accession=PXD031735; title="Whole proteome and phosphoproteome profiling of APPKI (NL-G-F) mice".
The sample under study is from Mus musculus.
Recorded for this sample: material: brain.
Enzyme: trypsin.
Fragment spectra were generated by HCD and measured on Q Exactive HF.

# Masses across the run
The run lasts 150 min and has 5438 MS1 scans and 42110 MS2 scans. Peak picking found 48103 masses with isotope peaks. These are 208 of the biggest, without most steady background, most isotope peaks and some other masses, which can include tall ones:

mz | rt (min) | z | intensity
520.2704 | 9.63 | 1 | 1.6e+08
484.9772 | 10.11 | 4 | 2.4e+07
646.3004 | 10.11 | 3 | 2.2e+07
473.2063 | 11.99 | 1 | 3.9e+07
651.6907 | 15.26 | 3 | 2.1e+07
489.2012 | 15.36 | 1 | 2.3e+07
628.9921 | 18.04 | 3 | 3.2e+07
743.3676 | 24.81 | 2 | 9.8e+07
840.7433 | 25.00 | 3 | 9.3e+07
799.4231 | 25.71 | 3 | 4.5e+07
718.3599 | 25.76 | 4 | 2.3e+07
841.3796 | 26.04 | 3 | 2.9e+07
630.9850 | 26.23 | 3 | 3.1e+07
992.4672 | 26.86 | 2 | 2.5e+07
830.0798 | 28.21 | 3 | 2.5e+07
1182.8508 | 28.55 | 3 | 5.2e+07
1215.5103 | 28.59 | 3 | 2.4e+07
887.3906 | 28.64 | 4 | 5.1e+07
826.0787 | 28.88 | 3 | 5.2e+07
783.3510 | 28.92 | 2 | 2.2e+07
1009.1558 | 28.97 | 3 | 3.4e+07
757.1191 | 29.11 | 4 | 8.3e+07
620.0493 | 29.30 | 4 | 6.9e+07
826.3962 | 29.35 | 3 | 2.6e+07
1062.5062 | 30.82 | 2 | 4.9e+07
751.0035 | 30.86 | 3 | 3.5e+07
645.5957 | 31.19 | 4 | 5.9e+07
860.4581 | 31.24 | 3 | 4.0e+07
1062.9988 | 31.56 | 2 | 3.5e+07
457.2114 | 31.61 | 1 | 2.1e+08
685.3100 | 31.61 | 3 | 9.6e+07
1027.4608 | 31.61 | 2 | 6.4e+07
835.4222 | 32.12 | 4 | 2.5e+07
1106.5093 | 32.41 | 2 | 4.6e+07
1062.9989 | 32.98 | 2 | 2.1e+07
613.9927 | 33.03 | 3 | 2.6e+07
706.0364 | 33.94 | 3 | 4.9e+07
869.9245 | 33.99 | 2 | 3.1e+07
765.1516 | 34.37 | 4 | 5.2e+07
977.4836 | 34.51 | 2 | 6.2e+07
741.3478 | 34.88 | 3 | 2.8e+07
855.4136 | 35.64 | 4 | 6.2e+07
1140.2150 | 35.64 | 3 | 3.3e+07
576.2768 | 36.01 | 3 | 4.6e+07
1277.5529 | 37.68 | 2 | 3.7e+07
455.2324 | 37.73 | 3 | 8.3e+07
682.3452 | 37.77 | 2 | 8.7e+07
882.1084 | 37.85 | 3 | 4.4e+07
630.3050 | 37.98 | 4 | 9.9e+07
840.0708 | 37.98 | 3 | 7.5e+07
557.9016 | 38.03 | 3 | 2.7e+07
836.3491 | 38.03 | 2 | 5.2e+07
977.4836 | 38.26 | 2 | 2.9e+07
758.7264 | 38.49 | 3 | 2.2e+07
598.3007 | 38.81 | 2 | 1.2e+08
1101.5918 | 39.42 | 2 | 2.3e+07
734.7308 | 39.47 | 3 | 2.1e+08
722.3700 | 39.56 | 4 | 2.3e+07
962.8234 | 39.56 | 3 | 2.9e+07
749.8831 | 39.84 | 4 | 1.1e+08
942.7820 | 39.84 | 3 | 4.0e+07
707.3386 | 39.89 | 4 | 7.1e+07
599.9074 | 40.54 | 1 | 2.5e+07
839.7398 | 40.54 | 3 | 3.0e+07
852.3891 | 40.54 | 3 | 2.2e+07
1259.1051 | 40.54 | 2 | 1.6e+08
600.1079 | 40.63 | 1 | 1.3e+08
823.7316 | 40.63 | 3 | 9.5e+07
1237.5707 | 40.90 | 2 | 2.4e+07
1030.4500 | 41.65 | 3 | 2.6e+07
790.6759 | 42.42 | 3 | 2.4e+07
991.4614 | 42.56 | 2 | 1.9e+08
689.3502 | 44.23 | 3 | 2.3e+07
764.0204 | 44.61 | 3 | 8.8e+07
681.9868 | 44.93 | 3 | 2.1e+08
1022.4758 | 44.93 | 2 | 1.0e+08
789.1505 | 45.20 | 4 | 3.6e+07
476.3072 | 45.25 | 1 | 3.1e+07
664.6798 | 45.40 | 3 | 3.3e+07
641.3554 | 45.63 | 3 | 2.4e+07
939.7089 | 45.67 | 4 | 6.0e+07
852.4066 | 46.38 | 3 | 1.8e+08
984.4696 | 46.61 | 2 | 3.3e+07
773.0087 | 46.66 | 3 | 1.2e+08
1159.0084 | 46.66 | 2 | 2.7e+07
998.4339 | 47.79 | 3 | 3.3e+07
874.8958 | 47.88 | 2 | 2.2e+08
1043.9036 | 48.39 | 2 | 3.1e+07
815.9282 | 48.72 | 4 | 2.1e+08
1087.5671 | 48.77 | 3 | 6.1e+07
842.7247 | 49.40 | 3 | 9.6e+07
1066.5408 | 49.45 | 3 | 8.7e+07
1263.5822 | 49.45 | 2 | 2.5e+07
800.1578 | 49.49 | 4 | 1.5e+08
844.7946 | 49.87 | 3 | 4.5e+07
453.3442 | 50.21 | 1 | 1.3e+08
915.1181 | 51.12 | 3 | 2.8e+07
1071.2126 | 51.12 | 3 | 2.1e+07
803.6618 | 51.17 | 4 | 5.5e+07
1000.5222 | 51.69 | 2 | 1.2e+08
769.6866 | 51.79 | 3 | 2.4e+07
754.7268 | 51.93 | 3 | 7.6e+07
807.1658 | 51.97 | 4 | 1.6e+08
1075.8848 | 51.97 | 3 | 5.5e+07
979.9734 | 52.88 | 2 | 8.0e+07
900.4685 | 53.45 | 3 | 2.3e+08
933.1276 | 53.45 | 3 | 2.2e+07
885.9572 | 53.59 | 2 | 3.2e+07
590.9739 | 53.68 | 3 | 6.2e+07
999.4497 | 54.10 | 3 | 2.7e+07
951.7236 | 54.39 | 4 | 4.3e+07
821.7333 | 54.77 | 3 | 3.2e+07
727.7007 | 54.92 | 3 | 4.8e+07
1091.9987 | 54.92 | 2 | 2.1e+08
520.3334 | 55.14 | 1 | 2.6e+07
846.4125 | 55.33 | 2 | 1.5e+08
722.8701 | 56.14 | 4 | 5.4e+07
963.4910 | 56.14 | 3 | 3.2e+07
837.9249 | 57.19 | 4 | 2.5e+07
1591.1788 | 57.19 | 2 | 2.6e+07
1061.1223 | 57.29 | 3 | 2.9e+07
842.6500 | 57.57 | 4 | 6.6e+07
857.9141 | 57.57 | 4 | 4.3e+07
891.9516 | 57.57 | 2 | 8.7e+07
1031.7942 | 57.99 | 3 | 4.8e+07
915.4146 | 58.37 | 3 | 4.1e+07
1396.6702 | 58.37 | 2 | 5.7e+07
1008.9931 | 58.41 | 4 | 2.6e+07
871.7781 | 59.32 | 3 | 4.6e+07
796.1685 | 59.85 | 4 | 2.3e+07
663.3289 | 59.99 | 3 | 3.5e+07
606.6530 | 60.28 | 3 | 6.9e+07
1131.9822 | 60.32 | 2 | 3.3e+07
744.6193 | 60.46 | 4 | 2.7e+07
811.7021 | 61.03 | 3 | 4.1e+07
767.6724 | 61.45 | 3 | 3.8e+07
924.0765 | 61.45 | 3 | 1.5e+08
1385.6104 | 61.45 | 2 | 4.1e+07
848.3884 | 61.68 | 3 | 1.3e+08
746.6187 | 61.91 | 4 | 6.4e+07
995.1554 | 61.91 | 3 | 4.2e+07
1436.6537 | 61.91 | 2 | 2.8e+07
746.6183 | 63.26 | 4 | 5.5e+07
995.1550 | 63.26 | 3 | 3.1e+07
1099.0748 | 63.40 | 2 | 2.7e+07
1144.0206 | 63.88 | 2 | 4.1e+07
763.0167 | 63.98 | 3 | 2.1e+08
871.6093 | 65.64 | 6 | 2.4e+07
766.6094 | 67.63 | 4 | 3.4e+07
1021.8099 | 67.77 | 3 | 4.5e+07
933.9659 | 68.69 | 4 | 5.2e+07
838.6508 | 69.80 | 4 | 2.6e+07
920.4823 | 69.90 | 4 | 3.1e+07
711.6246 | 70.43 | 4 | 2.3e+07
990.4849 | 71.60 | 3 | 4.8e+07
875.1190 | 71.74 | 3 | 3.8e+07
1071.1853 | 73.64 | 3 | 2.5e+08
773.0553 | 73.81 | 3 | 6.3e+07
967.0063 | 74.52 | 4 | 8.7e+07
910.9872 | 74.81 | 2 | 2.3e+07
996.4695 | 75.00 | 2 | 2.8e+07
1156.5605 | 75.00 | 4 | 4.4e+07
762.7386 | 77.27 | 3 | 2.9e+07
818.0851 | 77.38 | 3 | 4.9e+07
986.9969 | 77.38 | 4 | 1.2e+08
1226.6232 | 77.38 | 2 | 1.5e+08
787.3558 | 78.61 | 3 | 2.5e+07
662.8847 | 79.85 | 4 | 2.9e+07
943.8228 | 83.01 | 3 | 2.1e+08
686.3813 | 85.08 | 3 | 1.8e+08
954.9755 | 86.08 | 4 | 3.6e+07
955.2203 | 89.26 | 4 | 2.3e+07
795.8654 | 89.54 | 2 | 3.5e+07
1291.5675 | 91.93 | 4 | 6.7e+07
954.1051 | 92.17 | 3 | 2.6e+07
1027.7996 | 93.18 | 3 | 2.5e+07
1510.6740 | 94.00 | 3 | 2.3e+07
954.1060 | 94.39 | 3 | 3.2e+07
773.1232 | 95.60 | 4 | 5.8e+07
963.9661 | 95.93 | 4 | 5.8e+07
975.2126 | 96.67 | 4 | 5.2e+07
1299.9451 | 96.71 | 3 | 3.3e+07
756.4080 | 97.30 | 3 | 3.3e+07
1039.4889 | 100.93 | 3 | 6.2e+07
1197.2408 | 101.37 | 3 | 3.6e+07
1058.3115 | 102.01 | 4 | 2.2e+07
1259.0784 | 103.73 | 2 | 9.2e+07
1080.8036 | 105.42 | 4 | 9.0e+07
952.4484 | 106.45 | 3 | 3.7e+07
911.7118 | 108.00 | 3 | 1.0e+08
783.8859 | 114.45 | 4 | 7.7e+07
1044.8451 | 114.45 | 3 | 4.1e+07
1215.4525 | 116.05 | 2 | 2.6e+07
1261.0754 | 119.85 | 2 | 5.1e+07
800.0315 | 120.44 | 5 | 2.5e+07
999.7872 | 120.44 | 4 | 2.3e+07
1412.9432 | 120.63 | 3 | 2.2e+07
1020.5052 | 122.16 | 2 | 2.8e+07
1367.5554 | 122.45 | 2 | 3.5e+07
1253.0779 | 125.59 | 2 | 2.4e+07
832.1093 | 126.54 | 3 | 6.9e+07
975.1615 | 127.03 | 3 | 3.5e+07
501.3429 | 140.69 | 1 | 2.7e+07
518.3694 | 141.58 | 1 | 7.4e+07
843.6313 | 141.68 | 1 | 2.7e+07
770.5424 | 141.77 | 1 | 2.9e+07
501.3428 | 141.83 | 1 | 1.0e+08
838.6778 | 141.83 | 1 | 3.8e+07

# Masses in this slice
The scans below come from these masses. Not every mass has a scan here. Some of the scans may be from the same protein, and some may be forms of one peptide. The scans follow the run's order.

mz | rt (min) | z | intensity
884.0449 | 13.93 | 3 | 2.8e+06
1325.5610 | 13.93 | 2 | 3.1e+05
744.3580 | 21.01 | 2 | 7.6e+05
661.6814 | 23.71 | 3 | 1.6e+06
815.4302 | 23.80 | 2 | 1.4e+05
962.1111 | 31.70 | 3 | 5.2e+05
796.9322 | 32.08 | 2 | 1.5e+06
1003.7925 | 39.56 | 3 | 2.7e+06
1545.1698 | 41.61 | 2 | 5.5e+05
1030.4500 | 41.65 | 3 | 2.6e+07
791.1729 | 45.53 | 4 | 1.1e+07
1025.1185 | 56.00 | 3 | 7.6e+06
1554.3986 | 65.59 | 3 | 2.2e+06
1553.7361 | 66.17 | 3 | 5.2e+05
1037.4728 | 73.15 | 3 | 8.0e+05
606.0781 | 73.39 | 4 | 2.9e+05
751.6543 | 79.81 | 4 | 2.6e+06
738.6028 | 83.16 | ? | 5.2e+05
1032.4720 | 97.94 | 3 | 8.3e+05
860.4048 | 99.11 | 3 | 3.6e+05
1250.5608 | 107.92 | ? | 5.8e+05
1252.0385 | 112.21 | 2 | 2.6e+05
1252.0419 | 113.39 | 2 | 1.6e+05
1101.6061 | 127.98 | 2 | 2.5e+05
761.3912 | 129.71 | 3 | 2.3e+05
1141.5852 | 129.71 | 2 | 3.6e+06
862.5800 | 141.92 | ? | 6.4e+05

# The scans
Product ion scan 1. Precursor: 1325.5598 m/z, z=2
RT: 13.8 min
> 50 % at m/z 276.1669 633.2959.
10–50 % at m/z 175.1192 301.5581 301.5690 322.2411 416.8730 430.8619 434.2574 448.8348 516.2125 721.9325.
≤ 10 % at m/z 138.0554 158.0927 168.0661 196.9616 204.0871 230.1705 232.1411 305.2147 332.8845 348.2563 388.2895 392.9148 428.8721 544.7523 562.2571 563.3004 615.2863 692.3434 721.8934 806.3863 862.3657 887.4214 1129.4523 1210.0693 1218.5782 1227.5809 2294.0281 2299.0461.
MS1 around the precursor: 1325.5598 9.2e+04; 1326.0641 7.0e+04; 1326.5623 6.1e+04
What it could be:
* (+304.21)-EEENK(+304.21)S(+79.97)S(+79.97)SEGGDAGNDTR | doubtful
* (+304.21)-EEENK(+304.21)S(+79.97)SS(+79.97)EGGDAGNDTR | doubtful
* (+304.21)-EEENK(+304.21)SS(+79.97)S(+79.97)EGGDAGNDTR | doubtful
Annotation under the best match: 175.12 = y1; 276.17 = y2; 562.26 = y5; 633.30 = y6; 862.37 = y9; 434.26 = b1; 563.30 = b2; 692.34 = b3; 806.39 = b4; 158.09 = y1-17; 615.29 = y6-18; 305.21 = tag ion

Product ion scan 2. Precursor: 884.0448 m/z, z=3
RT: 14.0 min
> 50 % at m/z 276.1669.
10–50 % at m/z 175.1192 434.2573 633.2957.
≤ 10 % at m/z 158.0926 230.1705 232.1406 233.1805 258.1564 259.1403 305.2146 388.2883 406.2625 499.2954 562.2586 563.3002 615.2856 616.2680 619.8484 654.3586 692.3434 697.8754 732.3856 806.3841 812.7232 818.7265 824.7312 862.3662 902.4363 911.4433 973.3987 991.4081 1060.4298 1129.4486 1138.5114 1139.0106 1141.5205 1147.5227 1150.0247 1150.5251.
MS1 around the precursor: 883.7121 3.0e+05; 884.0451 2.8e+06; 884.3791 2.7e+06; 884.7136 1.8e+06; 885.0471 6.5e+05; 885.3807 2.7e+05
What it could be:
* (+304.21)-EEENK(+304.21)S(+79.97)SS(+79.97)EGGDAGNDTR | fairly confident
* (+304.21)-EEENK(+304.21)SS(+79.97)S(+79.97)EGGDAGNDTR | doubtful
Annotation under the best match: 175.12 = y1; 276.17 = y2; 562.26 = y5; 633.30 = y6; 862.37 = y9; 991.41 = y10; 434.26 = b1; 563.30 = b2; 692.34 = b3; 806.38 = b4; 619.85 = b5^2; 158.09 = y1-17; 258.16 = y2-18; 259.14 = y2-17; 615.29 = y6-18; 616.27 = y6-17; 973.40 = y10-18; 1060.43 = y11-98; 654.36 = b6-98^2; 697.88 = b7-98^2; 406.26 = a1; 305.21 = tag ion

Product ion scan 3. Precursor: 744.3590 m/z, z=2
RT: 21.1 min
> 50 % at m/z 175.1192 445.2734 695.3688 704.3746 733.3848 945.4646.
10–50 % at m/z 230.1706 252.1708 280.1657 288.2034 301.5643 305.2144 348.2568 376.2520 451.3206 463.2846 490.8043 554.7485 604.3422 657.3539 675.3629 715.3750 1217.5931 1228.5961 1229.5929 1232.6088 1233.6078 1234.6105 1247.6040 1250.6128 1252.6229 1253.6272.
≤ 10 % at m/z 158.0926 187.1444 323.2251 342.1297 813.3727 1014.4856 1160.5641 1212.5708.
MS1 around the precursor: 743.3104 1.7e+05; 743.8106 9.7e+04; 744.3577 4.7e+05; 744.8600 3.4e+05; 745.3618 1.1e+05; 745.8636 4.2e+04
What it could be:
* (+304.21)-AS(+79.97)PDESQTLR | confident
Annotation: 175.12 = y1; 288.20 = y2; 604.34 = y5; 733.38 = y6; 945.46 = y8; 376.25 = b1; 158.09 = y1-17; 715.38 = y6-18; 1014.49 = y9-98; 445.27 = b2-98; 657.35 = b4-98; 348.26 = a1; 695.37 = parent-98^2; 342.13 = int(PDE); 305.21 = tag ion

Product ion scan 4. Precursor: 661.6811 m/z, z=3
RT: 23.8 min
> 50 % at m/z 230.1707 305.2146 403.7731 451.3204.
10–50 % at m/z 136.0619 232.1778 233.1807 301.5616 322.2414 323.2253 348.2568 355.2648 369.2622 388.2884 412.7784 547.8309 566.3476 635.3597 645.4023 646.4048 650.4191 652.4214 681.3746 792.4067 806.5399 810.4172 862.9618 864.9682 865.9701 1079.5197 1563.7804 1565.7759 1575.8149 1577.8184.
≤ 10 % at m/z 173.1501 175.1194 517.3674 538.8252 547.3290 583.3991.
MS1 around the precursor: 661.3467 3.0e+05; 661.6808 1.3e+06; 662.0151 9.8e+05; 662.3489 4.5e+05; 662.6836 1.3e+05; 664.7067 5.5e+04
What it could be:
* (+304.21)-K(+304.21)S(+79.97)PGDEDDK(+304.21) | confident
Annotation: 451.32 = y1; 566.35 = y2; 681.37 = y3; 810.42 = y4; 1079.52 = y7; 369.26 = b1^2; 792.41 = y4-18; 806.54 = b2-98; 403.77 = b2-98^2; 305.21 = tag ion

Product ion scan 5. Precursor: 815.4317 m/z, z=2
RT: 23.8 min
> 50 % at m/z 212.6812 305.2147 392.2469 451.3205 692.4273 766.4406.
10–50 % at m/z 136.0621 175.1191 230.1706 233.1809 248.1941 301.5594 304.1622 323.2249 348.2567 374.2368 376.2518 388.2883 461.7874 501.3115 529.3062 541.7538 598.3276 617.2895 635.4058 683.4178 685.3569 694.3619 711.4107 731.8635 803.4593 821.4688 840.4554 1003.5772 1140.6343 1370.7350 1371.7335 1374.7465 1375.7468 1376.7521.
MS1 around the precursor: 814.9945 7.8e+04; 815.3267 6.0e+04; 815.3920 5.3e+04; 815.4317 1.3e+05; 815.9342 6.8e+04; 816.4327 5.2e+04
What it could be:
* (+304.21)-SHS(+79.97)LEGPSK(+304.21) | confident
Annotation: 451.32 = y1; 635.41 = y3; 692.43 = y4; 821.47 = y5; 392.25 = b1; 529.31 = b2; 803.46 = y5-18; 1003.58 = y7-98; 1140.63 = y8-98; 598.33 = b3-98; 711.41 = b4-98; 840.46 = b5-98; 501.31 = a2; 766.44 = parent-98^2; 305.21 = tag ion

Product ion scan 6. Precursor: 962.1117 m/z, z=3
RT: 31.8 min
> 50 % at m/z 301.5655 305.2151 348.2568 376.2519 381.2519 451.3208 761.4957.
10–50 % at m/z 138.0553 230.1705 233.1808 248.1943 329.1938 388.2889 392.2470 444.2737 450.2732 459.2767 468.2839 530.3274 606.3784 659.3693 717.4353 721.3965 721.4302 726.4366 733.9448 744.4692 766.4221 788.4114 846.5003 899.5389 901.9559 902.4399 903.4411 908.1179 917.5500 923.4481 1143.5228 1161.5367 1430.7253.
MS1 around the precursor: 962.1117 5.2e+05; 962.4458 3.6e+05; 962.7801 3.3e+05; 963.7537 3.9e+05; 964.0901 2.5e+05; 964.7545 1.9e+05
What it could be:
* (+304.21)-AM(+15.99)AEEDNGSIGEETDSS(+79.97)PGRK(+304.21) | leaning
* (+304.21)-AM(+15.99)AEEDNGSIGEETDS(+79.97)SPGRK(+304.21) | doubtful
Annotation under the best match: 451.32 = y1; 761.50 = y4; 381.25 = y4^2; 376.25 = b1; 744.47 = y4-17; 917.55 = y6-98; 459.28 = y6-98^2; 530.33 = b3-64; 659.37 = b4-64; 788.41 = b5-64; 903.44 = b6-64; 1161.54 = b9-64; 348.26 = a1; 305.22 = tag ion

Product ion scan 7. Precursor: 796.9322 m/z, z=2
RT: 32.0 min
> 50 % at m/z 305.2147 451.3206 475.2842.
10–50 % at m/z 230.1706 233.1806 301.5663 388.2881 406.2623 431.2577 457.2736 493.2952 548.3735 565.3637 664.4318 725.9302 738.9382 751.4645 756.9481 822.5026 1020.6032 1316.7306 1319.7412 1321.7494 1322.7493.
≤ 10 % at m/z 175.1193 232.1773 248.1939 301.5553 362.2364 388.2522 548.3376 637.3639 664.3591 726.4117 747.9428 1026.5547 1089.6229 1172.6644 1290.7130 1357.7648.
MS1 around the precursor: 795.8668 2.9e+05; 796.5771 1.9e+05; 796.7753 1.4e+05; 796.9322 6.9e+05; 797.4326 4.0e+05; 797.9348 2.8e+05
What it could be:
* (+304.21)-TS(+79.97)PTASVNK(+304.21) | fairly confident
* (+304.21)-TSPT(+79.97)ASVNK(+304.21) | doubtful
Annotation under the best match: 451.32 = y1; 565.36 = y2; 664.43 = y3; 751.46 = y4; 822.50 = y5; 1020.60 = y7; 406.26 = b1; 548.34 = y2-17; 1089.62 = y8-98; 475.28 = b2-98; 747.94 = parent-98^2; 305.21 = tag ion

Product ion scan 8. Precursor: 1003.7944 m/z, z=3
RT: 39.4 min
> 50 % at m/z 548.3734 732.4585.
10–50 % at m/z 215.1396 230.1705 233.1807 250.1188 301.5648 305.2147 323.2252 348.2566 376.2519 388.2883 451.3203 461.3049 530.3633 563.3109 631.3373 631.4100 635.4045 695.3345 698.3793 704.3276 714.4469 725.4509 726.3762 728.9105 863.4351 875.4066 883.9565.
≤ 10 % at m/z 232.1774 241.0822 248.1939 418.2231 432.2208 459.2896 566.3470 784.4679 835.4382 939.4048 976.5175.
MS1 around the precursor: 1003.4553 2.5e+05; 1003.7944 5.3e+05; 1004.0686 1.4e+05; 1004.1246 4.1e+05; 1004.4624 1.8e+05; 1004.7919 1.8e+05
What it could be:
* (+304.21)-AM(+15.99)GDEDS(+79.97)GDS(+79.97)DTSPK(+304.21)PSPK(+304.21) | leaning
* (+304.21)-AM(+15.99)GDEDS(+79.97)GDSDTS(+79.97)PK(+304.21)PSPK(+304.21) | doubtful
* (+304.21)-AM(+15.99)GDEDSGDS(+79.97)DTS(+79.97)PK(+304.21)PSPK(+304.21) | doubtful
Annotation under the best match: 451.32 = y1; 548.37 = y2; 635.40 = y3; 732.46 = y4; 631.41 = y6^2; 725.45 = y8^2; 376.25 = b1; 695.33 = b4; 939.40 = b6; 530.36 = y2-18; 714.45 = y4-18; 459.29 = b2-64; 631.34 = b4-64; 875.41 = b6-64; 348.26 = a1; 305.21 = tag ion

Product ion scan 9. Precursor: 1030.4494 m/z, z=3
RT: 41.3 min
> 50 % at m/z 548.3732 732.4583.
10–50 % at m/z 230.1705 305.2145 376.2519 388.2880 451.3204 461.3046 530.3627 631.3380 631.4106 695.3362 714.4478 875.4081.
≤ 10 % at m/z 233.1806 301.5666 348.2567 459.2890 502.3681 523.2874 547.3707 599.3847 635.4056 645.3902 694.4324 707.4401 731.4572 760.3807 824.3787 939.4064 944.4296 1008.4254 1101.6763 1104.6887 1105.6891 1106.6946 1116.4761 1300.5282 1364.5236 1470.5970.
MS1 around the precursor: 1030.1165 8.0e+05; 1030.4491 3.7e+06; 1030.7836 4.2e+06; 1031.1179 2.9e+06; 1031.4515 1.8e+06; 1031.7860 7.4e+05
What it could be:
* (+304.21)-AM(+15.99)GDEDS(+79.97)GDS(+79.97)DTS(+79.97)PK(+304.21)PSPK(+304.21) | tentative
* (+304.21)-AM(+15.99)GDEDS(+79.97)GDSDT(+79.97)S(+79.97)PK(+304.21)PSPK(+304.21) | doubtful
* (+304.21)-AM(+15.99)GDEDSGDS(+79.97)DT(+79.97)S(+79.97)PK(+304.21)PSPK(+304.21) | doubtful
* (+304.21)-AM(+15.99)GDEDS(+79.97)GDS(+79.97)DT(+79.97)SPK(+304.21)PSPK(+304.21) | doubtful
Annotation under the best match: 451.32 = y1; 548.37 = y2; 635.41 = y3; 732.46 = y4; 631.41 = y6^2; 376.25 = b1; 523.29 = b2; 695.34 = b4; 824.38 = b5; 939.41 = b6; 530.36 = y2-18; 714.45 = y4-18; 459.29 = b2-64; 631.34 = b4-64; 760.38 = b5-64; 875.41 = b6-64; 1008.43 = b7-98; 348.26 = a1; 305.21 = tag ion

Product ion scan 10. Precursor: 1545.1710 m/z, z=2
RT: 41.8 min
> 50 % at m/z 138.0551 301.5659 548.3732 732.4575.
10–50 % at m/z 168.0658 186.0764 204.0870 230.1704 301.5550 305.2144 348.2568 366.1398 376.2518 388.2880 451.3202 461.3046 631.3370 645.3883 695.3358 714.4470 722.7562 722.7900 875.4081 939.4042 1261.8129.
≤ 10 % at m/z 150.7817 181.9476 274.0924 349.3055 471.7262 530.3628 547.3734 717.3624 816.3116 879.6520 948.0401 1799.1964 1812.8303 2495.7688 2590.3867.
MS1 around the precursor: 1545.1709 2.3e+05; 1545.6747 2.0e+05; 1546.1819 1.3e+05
What it could be:
* (+304.21)-AM(+15.99)GDEDS(+79.97)GDS(+79.97)DTS(+79.97)PK(+304.21)PSPK(+304.21) | tentative
* (+304.21)-AM(+15.99)GDEDS(+79.97)GDSDT(+79.97)S(+79.97)PK(+304.21)PSPK(+304.21) | doubtful
* (+304.21)-AM(+15.99)GDEDSGDS(+79.97)DT(+79.97)S(+79.97)PK(+304.21)PSPK(+304.21) | doubtful
* (+304.21)-AM(+15.99)GDEDS(+79.97)GDS(+79.97)DT(+79.97)SPK(+304.21)PSPK(+304.21) | doubtful
Annotation under the best match: 451.32 = y1; 548.37 = y2; 732.46 = y4; 1261.81 = y6; 376.25 = b1; 695.34 = b4; 939.40 = b6; 530.36 = y2-18; 714.45 = y4-18; 631.34 = b4-64; 875.41 = b6-64; 348.26 = a1; 305.21 = tag ion

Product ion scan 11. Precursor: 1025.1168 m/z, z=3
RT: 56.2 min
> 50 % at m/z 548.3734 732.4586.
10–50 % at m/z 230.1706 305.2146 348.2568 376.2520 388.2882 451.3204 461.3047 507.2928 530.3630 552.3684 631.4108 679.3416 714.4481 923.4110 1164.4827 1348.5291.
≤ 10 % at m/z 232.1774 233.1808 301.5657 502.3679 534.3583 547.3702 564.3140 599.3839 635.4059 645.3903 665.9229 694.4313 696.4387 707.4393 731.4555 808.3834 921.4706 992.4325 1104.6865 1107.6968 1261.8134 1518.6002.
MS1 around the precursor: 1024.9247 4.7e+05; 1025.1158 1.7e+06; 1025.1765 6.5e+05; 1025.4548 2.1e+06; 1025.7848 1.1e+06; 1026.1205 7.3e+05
What it could be:
* (+304.21)-AMGDEDS(+79.97)GDS(+79.97)DTS(+79.97)PK(+304.21)PSPK(+304.21) | tentative
* (+304.21)-AMGDEDS(+79.97)GDSDT(+79.97)S(+79.97)PK(+304.21)PSPK(+304.21) | doubtful
* (+304.21)-AMGDEDSGDS(+79.97)DT(+79.97)S(+79.97)PK(+304.21)PSPK(+304.21) | doubtful
Annotation under the best match: 451.32 = y1; 548.37 = y2; 635.41 = y3; 732.46 = y4; 1261.81 = y6; 631.41 = y6^2; 376.25 = b1; 507.29 = b2; 564.31 = b3; 679.34 = b4; 808.38 = b5; 923.41 = b6; 530.36 = y2-18; 714.45 = y4-18; 665.92 = y7-98^2; 992.43 = b7-98; 1164.48 = b9-98; 348.26 = a1; 305.21 = tag ion

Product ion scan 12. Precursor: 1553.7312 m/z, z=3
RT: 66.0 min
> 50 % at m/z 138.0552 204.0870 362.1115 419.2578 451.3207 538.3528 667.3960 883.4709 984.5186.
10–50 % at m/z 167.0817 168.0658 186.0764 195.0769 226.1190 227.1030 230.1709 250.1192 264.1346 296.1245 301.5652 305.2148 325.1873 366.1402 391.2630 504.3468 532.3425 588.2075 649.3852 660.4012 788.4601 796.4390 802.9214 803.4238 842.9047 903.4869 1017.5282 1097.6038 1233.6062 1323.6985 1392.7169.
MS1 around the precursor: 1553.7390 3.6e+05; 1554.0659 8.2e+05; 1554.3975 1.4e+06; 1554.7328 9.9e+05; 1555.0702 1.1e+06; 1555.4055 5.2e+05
What it could be:
* (+304.21)-NIQQDNSEAGTQPQVQTDGQQTSQSPPS(+79.97)PELTSEESK(+304.21) | leaning
* (+304.21)-NIQQDNSEAGTQPQVQTDGQQTSQS(+79.97)PPSPELTSEESK(+304.21) | doubtful
Annotation under the best match: 451.32 = y1; 538.35 = y2; 667.40 = y3; 796.44 = y4; 883.47 = y5; 984.52 = y6; 1097.60 = y7; 1323.70 = y9; 842.90 = y12^2; 419.26 = b1; 532.34 = b2; 660.40 = b3; 788.46 = b4; 903.49 = b5; 1017.53 = b6; 1233.61 = b8; 649.39 = y3-18; 1392.72 = y10-98; 391.26 = a1; 504.35 = a2; 226.12 = int(QP); 227.10 = int(PE); 325.19 = int(PQV); 362.11 = int(PPS(+79.97)); 588.21 = int(PPS(+79.97)PE); 305.21 = tag ion

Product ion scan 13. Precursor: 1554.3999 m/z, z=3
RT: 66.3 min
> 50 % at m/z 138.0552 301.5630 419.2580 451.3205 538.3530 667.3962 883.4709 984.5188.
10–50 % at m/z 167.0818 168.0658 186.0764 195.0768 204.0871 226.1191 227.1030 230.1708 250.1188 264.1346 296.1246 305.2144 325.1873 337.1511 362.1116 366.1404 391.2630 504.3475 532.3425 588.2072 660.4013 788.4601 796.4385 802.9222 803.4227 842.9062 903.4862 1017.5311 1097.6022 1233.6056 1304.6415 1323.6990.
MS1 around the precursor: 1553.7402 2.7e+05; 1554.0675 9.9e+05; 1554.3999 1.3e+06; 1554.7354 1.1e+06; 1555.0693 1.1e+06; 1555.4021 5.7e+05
What it could be:
* (+304.21)-NIQQDNSEAGTQPQVQTDGQQTSQSPPS(+79.97)PELTSEESK(+304.21) via the M+2 peak | doubtful
* (+304.21)-NIQQDNSEAGTQPQVQTDGQQTSQS(+79.97)PPSPELTSEESK(+304.21) via the M+2 peak | doubtful
* (+304.21)-NIQQDNSEAGTQPQVQTDGQQTS(+79.97)QSPPSPELTSEESK(+304.21) via the M+2 peak | doubtful
Annotation under the best match: 451.32 = y1; 538.35 = y2; 667.40 = y3; 796.44 = y4; 883.47 = y5; 984.52 = y6; 1097.60 = y7; 1323.70 = y9; 842.91 = y12^2; 419.26 = b1; 532.34 = b2; 660.40 = b3; 788.46 = b4; 903.49 = b5; 1017.53 = b6; 1233.61 = b8; 1304.64 = b9; 391.26 = a1; 504.35 = a2; 226.12 = int(QP); 227.10 = int(PE); 325.19 = int(PQV); 362.11 = int(PPS(+79.97)); 588.21 = int(PPS(+79.97)PE); 305.21 = tag ion

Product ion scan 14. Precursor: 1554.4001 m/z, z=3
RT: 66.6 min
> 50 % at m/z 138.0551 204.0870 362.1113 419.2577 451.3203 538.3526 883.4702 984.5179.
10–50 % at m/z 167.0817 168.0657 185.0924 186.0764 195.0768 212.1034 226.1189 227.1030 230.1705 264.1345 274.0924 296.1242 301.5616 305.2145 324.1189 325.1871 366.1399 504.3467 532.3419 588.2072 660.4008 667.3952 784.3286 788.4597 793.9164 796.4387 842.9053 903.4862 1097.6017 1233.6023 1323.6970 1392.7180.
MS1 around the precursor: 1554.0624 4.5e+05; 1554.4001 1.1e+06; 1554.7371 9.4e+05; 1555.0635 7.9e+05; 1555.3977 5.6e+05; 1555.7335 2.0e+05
What it could be:
* (+304.21)-NIQQDNSEAGTQPQVQTDGQQTSQSPPS(+79.97)PELTSEESK(+304.21) via the M+2 peak | fairly confident
Annotation: 451.32 = y1; 538.35 = y2; 667.40 = y3; 796.44 = y4; 883.47 = y5; 984.52 = y6; 1097.60 = y7; 1323.70 = y9; 842.91 = y12^2; 419.26 = b1; 532.34 = b2; 660.40 = b3; 788.46 = b4; 903.49 = b5; 1233.60 = b8; 1392.72 = y10-98; 793.92 = y12-98^2; 504.35 = a2; 167.08 = int(SP-18); 185.09 = int(SP); 226.12 = int(QP); 227.10 = int(PE); 325.19 = int(PQV); 362.11 = int(PPS(+79.97)); 588.21 = int(PPS(+79.97)PE); 305.21 = tag ion

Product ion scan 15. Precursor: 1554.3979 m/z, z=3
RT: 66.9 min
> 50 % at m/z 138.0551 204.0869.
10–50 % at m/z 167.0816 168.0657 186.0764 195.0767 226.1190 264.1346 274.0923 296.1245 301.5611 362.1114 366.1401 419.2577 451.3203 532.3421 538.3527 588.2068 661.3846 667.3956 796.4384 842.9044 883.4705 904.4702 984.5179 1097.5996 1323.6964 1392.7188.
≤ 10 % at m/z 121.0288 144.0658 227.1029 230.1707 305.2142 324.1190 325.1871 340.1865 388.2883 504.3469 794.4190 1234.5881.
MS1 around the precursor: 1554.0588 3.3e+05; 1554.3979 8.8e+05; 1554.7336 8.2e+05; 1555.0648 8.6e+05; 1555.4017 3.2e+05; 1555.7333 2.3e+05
What it could be:
* (+304.21)-NIQ(+0.98)QDNSEAGT(+79.97)QPQVQTDGQQTSQSPPSPELTSEESK(+304.21) via the M+1 peak | fairly confident
Annotation: 451.32 = y1; 538.35 = y2; 667.40 = y3; 796.44 = y4; 883.47 = y5; 984.52 = y6; 1097.60 = y7; 1323.70 = y9; 419.26 = b1; 532.34 = b2; 661.38 = b3; 904.47 = b5; 1234.59 = b8; 1392.72 = y10-18; 504.35 = a2; 325.19 = int(PQV); 340.19 = int(PEL); 305.21 = tag ion

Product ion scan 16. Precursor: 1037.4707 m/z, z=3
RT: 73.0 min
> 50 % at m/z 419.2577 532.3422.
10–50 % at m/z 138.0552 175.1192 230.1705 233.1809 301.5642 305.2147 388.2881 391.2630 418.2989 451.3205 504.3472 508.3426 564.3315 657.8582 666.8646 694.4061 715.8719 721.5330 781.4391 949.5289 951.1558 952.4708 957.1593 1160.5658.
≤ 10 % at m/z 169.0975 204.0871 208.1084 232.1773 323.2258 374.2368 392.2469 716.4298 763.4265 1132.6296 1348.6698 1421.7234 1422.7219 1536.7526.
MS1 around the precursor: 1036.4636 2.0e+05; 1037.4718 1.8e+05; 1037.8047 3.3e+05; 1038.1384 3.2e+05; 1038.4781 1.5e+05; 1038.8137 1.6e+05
What it could be:
* (+304.21)-NLPSS(+79.97)M(+15.99)FVSSDDASRS(+79.97)PASGEGK(+304.21) | tentative
* (+304.21)-NLPSSM(+15.99)FVS(+79.97)SDDASRS(+79.97)PASGEGK(+304.21) | doubtful
* (+304.21)-NLPSS(+79.97)M(+15.99)FVSSDDAS(+79.97)RSPASGEGK(+304.21) | doubtful
* (+304.21)-NLPSSM(+15.99)FVSS(+79.97)DDASRS(+79.97)PASGEGK(+304.21) | doubtful
Annotation under the best match: 451.32 = y1; 508.34 = y2; 694.41 = y4; 781.44 = y5; 949.53 = y7; 419.26 = b1; 532.34 = b2; 716.43 = b4; 763.43 = y5-18; 666.86 = y11-98^2; 391.26 = a1; 504.35 = a2; 169.10 = int(PA); 305.21 = tag ion

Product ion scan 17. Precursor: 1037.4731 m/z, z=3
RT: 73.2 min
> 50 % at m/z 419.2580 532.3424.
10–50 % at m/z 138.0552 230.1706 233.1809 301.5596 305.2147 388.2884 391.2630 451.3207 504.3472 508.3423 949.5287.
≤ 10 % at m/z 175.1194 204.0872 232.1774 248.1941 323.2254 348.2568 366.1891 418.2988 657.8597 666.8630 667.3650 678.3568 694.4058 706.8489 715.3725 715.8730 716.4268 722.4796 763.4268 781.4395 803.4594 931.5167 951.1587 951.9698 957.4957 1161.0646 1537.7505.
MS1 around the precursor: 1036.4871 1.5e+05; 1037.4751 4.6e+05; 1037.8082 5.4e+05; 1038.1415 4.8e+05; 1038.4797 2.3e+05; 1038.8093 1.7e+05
What it could be:
* (+304.21)-NLPSSM(+15.99)FVSSDDAS(+79.97)RS(+79.97)PASGEGK(+304.21) | doubtful
* (+304.21)-NLPSSM(+15.99)FVS(+79.97)SDDASRS(+79.97)PASGEGK(+304.21) | doubtful
* (+304.21)-NLPSSM(+15.99)FVSS(+79.97)DDASRS(+79.97)PASGEGK(+304.21) | doubtful
Annotation under the best match: 451.32 = y1; 508.34 = y2; 694.41 = y4; 781.44 = y5; 949.53 = y7; 419.26 = b1; 532.34 = b2; 716.43 = b4; 803.46 = b5; 763.43 = y5-18; 931.52 = y7-18; 706.85 = y11-98^2; 391.26 = a1; 504.35 = a2; 305.21 = tag ion

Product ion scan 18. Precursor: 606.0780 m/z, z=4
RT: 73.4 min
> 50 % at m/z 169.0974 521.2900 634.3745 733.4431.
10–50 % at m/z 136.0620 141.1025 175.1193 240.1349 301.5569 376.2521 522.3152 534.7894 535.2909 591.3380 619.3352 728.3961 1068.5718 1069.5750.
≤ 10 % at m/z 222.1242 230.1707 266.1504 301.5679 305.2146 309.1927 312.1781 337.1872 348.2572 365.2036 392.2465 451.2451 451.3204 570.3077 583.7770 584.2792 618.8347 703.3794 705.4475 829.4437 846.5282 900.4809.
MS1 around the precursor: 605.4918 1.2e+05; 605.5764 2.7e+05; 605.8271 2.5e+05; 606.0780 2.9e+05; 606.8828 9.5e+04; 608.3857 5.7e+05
What it could be:
* (+304.21)-SELVLAPAPAPAATHS(+79.97)PLHR via the M+2 peak | confident
Annotation: 175.12 = y1; 312.18 = y2; 522.32 = y4; 583.78 = y10^2; 392.25 = b1; 521.29 = b2; 634.37 = b3; 733.44 = b4; 846.53 = b5; 591.34 = y5-98; 728.40 = y6-98; 829.44 = y7-98; 900.48 = y8-98; 1068.57 = y10-98; 534.79 = y10-98^2; 570.31 = y11-98^2; 618.83 = y12-98^2; 705.45 = a4; 141.10 = int(AP-28); 169.10 = int(AP); 240.13 = int(APA); 266.15 = int(PAP); 337.19 = int(APAP); 305.21 = tag ion; 535.29 = y10-98^2 M+1; 584.28 = y10^2 M+1; 619.34 = y12-98^2 M+1; 1069.58 = y10-98 M+1

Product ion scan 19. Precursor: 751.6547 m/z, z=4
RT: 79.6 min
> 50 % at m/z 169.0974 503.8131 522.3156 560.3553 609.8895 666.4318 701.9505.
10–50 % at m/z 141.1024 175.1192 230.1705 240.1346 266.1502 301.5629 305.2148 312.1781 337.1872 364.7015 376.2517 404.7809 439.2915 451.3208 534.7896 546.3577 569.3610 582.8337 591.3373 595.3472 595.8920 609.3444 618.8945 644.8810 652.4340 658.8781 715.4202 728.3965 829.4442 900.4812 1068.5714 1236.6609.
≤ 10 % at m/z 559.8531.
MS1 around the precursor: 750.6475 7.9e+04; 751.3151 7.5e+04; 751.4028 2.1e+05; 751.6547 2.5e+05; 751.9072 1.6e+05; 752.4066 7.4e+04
What it could be:
* (+304.21)-AK(+304.21)S(+79.97)ELVLAPAPAPAATHS(+79.97)PLHR via the M+1 peak | confident
Annotation: 175.12 = y1; 312.18 = y2; 522.32 = y4; 376.25 = b1; 404.78 = b2^2; 609.34 = b5^2; 658.88 = b6^2; 715.42 = b7^2; 591.34 = y5-98; 728.40 = y6-98; 364.70 = y6-98^2; 829.44 = y7-98; 900.48 = y8-98; 1068.57 = y10-98; 534.79 = y10-98^2; 1236.66 = y12-98; 439.29 = b3-98^2; 503.81 = b4-98^2; 560.36 = b5-98^2; 609.89 = b6-98^2; 666.43 = b7-98^2; 701.95 = b8-98^2; 141.10 = int(AP-28); 169.10 = int(AP); 240.13 = int(APA); 266.15 = int(PAP); 337.19 = int(APAP); 305.21 = tag ion

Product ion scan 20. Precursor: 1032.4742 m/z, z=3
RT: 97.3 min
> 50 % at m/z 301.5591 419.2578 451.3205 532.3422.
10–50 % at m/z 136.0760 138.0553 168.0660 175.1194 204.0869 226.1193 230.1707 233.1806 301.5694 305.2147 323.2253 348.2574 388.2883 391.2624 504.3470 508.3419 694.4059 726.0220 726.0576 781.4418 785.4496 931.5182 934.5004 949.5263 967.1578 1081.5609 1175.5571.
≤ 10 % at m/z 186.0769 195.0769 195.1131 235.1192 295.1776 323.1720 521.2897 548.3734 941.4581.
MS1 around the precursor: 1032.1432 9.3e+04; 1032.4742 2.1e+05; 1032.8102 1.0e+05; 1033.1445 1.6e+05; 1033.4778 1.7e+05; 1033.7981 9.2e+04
What it could be:
* (+304.21)-NLPSSMFVS(+79.97)SDDASRS(+79.97)PASGEGK(+304.21) via the M+1 peak | doubtful
* (+304.21)-NLPSSMFVSS(+79.97)DDASRS(+79.97)PASGEGK(+304.21) via the M+1 peak | doubtful
* (+304.21)-NLPSSMFVSSDDAS(+79.97)RS(+79.97)PASGEGK(+304.21) via the M+1 peak | doubtful
Annotation under the best match: 451.32 = y1; 508.34 = y2; 694.41 = y4; 781.44 = y5; 949.53 = y7; 419.26 = b1; 532.34 = b2; 934.50 = b6; 1081.56 = b7; 931.52 = y7-18; 785.45 = b5-18; 391.26 = a1; 504.35 = a2; 305.21 = tag ion

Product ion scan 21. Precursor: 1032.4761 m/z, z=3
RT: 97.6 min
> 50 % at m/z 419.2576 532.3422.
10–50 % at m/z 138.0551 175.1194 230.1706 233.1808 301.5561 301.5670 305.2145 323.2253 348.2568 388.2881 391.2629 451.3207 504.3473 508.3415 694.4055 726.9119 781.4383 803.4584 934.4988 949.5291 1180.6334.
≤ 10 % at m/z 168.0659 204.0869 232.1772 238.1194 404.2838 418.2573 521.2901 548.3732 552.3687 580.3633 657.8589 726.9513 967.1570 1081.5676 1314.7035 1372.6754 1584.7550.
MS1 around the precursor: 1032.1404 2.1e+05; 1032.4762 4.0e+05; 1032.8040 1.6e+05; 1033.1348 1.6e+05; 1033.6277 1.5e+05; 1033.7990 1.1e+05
What it could be:
* (+304.21)-NLPSSMFVSSDDAS(+79.97)RS(+79.97)PASGEGK(+304.21) via the M+1 peak | leaning
* (+304.21)-NLPSSMFVSS(+79.97)DDASRS(+79.97)PASGEGK(+304.21) via the M+1 peak | doubtful
* (+304.21)-NLPSSMFVS(+79.97)SDDASRS(+79.97)PASGEGK(+304.21) via the M+1 peak | doubtful
Annotation under the best match: 451.32 = y1; 508.34 = y2; 694.41 = y4; 781.44 = y5; 949.53 = y7; 419.26 = b1; 532.34 = b2; 803.46 = b5; 934.50 = b6; 1081.57 = b7; 1180.63 = b8; 1584.76 = b12; 391.26 = a1; 504.35 = a2; 305.21 = tag ion

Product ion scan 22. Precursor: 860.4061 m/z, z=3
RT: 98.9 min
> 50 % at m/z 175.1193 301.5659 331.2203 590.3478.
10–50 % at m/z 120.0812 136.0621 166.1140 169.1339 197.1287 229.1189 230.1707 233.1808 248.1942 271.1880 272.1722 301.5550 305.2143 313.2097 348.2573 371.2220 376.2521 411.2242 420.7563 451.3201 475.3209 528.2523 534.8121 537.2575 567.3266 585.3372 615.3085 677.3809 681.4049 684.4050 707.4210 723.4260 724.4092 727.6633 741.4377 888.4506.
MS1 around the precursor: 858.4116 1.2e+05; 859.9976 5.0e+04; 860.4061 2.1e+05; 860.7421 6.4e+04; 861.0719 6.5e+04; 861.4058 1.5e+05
What it could be:
* (+304.21)-AVDSS(+79.97)S(+79.97)EEIEVEVPVVDRR | fairly confident
Annotation: 175.12 = y1; 331.22 = y2; 166.11 = y2^2; 741.44 = y6; 371.22 = y6^2; 420.76 = y7^2; 534.81 = y9^2; 376.25 = b1; 475.32 = b2; 590.35 = b3; 677.38 = b4; 313.21 = y2-18; 723.43 = y6-18; 724.41 = y6-17; 348.26 = a1; 169.13 = int(VP-28); 197.13 = int(VP); 229.12 = int(EV); 411.22 = int(PVVD); 567.33 = int(PVVDR); 305.21 = tag ion

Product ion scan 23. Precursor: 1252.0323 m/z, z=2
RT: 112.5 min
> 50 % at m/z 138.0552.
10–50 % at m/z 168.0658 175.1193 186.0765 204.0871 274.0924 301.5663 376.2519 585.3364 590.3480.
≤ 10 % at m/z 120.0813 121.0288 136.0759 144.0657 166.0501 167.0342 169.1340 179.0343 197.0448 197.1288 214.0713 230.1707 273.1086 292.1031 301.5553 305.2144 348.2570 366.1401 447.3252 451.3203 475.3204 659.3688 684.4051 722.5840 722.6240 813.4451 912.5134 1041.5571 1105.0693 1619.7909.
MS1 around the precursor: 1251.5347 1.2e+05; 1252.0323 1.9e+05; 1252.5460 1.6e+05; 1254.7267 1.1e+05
Against scan 22, this peptide measures about 76.15 Da lighter. Recurring here: scan 22's b1, b2, b3 and y1.
What it could be:
* (+304.21)-AVDS(+79.97)S(+79.97)S(+79.97)EEIEVEVPVVDR | fairly confident
Annotation: 175.12 = y1; 585.34 = y5; 684.41 = y6; 813.45 = y7; 912.51 = y8; 1041.56 = y9; 376.25 = b1; 475.32 = b2; 590.35 = b3; 659.37 = b4-98; 348.26 = a1; 447.33 = a2; 305.21 = tag ion

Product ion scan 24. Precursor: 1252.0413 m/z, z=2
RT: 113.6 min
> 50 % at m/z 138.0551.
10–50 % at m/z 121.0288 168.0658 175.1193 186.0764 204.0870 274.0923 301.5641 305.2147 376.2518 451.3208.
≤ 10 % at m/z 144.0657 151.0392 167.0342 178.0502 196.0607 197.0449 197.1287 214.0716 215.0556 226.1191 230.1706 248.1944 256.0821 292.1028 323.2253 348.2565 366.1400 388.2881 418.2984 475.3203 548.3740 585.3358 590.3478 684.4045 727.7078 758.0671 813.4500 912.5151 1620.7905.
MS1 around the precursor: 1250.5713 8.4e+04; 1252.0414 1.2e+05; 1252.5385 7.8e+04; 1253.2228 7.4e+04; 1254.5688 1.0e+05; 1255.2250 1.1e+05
Same precursor as scan 23. Shared peaks include scan 23's b1, b2, b3, y1, y5, y6, y7 and y8.
What it could be:
* (+304.21)-AVDS(+79.97)S(+79.97)S(+79.97)EEIEVEVPVVDR | leaning
Annotation: 175.12 = y1; 585.34 = y5; 684.40 = y6; 813.45 = y7; 912.52 = y8; 376.25 = b1; 475.32 = b2; 590.35 = b3; 348.26 = a1; 305.21 = tag ion

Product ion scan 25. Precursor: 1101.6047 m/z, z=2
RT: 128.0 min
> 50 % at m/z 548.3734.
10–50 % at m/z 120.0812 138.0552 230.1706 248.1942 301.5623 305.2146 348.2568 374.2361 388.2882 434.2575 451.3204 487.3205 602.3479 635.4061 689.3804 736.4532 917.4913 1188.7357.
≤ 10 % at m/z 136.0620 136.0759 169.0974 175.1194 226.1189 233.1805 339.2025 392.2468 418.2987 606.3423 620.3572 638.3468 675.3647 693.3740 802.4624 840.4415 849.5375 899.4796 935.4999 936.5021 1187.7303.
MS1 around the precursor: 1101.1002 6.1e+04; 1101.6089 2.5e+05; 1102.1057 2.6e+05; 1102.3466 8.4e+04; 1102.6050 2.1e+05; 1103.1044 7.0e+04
What it could be:
* (+304.21)-SLDS(+79.97)LDPAGLLTSPK(+304.21) | tentative
* (+304.21)-S(+79.97)LDSLDPAGLLTSPK(+304.21) | doubtful
Annotation under the best match: 451.32 = y1; 548.37 = y2; 635.41 = y3; 736.45 = y4; 849.54 = y5; 1187.73 = y9; 392.25 = b1; 620.36 = b3; 840.44 = y13-18^2; 487.32 = b2-18; 602.35 = b3-18; 689.38 = b4-98; 802.46 = b5-98; 917.49 = b6-98; 169.10 = int(PA); 226.12 = int(PAG); 339.20 = int(PAGL); 305.21 = tag ion

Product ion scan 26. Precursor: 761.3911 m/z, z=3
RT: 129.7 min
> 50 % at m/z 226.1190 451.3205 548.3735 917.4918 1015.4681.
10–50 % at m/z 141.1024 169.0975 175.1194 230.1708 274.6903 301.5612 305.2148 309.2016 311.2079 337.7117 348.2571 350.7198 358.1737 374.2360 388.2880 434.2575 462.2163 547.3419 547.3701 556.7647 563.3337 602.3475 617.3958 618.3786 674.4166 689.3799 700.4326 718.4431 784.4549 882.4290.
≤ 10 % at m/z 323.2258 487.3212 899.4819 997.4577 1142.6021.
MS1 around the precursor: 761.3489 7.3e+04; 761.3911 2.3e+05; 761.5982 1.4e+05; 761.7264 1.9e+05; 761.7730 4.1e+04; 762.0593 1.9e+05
What it could be:
* (+304.21)-S(+79.97)LDSLDPAGLLTS(+79.97)PK(+304.21) | confident
Annotation: 451.32 = y1; 548.37 = y2; 274.69 = y2^2; 1015.47 = b6; 617.40 = y3-98; 309.20 = y3-98^2; 718.44 = y4-98; 487.32 = b2-98; 602.35 = b3-98; 689.38 = b4-98; 882.43 = b5-18; 917.49 = b6-98; 997.46 = b6-18; 1142.60 = b9-98; 141.10 = int(PA-28); 169.10 = int(PA); 226.12 = int(PAG); 305.21 = tag ion

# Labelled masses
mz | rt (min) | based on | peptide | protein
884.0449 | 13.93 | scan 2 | (+304.21)-EEENK(+304.21)S(+79.97)SS(+79.97)EGGDAGNDTR (site uncertain) | Hdgfl3
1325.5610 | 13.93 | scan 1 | (+304.21)-EEENK(+304.21)S(+79.97)S(+79.97)SEGGDAGNDTR (site uncertain) | Hdgfl3
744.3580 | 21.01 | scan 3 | (+304.21)-AS(+79.97)PDESQTLR | Dlgap1
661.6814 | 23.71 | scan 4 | (+304.21)-K(+304.21)S(+79.97)PGDEDDK(+304.21) | Hdgfl3
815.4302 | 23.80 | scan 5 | (+304.21)-SHS(+79.97)LEGPSK(+304.21) | Dlgap1
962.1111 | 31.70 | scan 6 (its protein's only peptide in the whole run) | (+304.21)-AM(+15.99)AEEDNGSIGEETDSS(+79.97)PGRK(+304.21) (site uncertain) | Stim1 (rests on one peptide)
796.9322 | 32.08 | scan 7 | (+304.21)-TS(+79.97)PTASVNK(+304.21) (site uncertain) | Fam169a
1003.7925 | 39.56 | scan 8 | (+304.21)-AM(+15.99)GDEDS(+79.97)GDS(+79.97)DTSPK(+304.21)PSPK(+304.21) (site uncertain) | Dlgap1
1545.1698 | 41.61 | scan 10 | (+304.21)-AM(+15.99)GDEDS(+79.97)GDS(+79.97)DTS(+79.97)PK(+304.21)PSPK(+304.21) (site uncertain) | Dlgap1
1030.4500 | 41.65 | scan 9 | (+304.21)-AM(+15.99)GDEDS(+79.97)GDS(+79.97)DTS(+79.97)PK(+304.21)PSPK(+304.21) (site uncertain) | Dlgap1
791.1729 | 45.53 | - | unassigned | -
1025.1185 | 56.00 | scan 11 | (+304.21)-AMGDEDS(+79.97)GDS(+79.97)DTS(+79.97)PK(+304.21)PSPK(+304.21) (site uncertain) | Dlgap1
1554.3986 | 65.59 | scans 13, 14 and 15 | (+304.21)-NIQQDNSEAGTQPQVQTDGQQTSQSPPS(+79.97)PELTSEESK(+304.21) via the M+2 peak | Hsph1
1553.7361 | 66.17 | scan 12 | (+304.21)-NIQQDNSEAGTQPQVQTDGQQTSQSPPS(+79.97)PELTSEESK(+304.21) (uncertain) | Hsph1, if the peptide is right
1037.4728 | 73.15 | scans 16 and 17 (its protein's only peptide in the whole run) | (+304.21)-NLPSS(+79.97)M(+15.99)FVSSDDASRS(+79.97)PASGEGK(+304.21) (uncertain) | Dbr1, if the peptide is right (rests on one peptide)
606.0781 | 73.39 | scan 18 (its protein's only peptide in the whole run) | (+304.21)-SELVLAPAPAPAATHS(+79.97)PLHR via the M+2 peak | Sphk2 (rests on one peptide)
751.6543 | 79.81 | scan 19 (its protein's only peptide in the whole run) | (+304.21)-AK(+304.21)S(+79.97)ELVLAPAPAPAATHS(+79.97)PLHR via the M+1 peak | Sphk2 (rests on one peptide)
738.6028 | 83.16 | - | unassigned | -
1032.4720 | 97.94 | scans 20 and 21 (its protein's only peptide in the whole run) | (+304.21)-NLPSSMFVSSDDAS(+79.97)RS(+79.97)PASGEGK(+304.21) via the M+1 peak (site uncertain) | Dbr1 (rests on one peptide)
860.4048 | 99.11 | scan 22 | (+304.21)-AVDSS(+79.97)S(+79.97)EEIEVEVPVVDRR | Fam169a
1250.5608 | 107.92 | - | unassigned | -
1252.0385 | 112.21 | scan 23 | (+304.21)-AVDS(+79.97)S(+79.97)S(+79.97)EEIEVEVPVVDR | Fam169a
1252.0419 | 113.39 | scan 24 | (+304.21)-AVDS(+79.97)S(+79.97)S(+79.97)EEIEVEVPVVDR (uncertain) | Fam169a, if the peptide is right
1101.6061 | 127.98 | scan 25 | (+304.21)-SLDS(+79.97)LDPAGLLTSPK(+304.21) (site uncertain) | Dlgap1
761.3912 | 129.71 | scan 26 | (+304.21)-S(+79.97)LDSLDPAGLLTS(+79.97)PK(+304.21) | Dlgap1
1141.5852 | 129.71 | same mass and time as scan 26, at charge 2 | (+304.21)-S(+79.97)LDSLDPAGLLTS(+79.97)PK(+304.21) | Dlgap1
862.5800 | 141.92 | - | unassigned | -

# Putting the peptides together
- Scans 1, 2 and 4: 2 peptides of Hepatoma-derived growth factor-related protein 3 (Hdgfl3, Q9JMG7). These scans cover residues 160-168 and 172-189 of its 202 residues.
- Scans 3, 5, 8, 9, 10, 11, 25 and 26: 4 peptides of Disks large-associated protein 1 (Dlgap1, Q9D415). These scans cover residues 152-160, 168-177, 356-374 and 425-439 of its 992 residues.
- Scans 7, 22 and 23: 3 peptides of Soluble lamin-associated protein of 75 kDa (Fam169a, Q5XG69). These scans cover residues 358-366 and 627-645 of its 665 residues. Scan 24 may belong here too.
- Scans 18 and 19: 2 peptides of Sphingosine kinase 2 (Sphk2, Q9JIA7). These scans cover residues 362-383 of its 617 residues.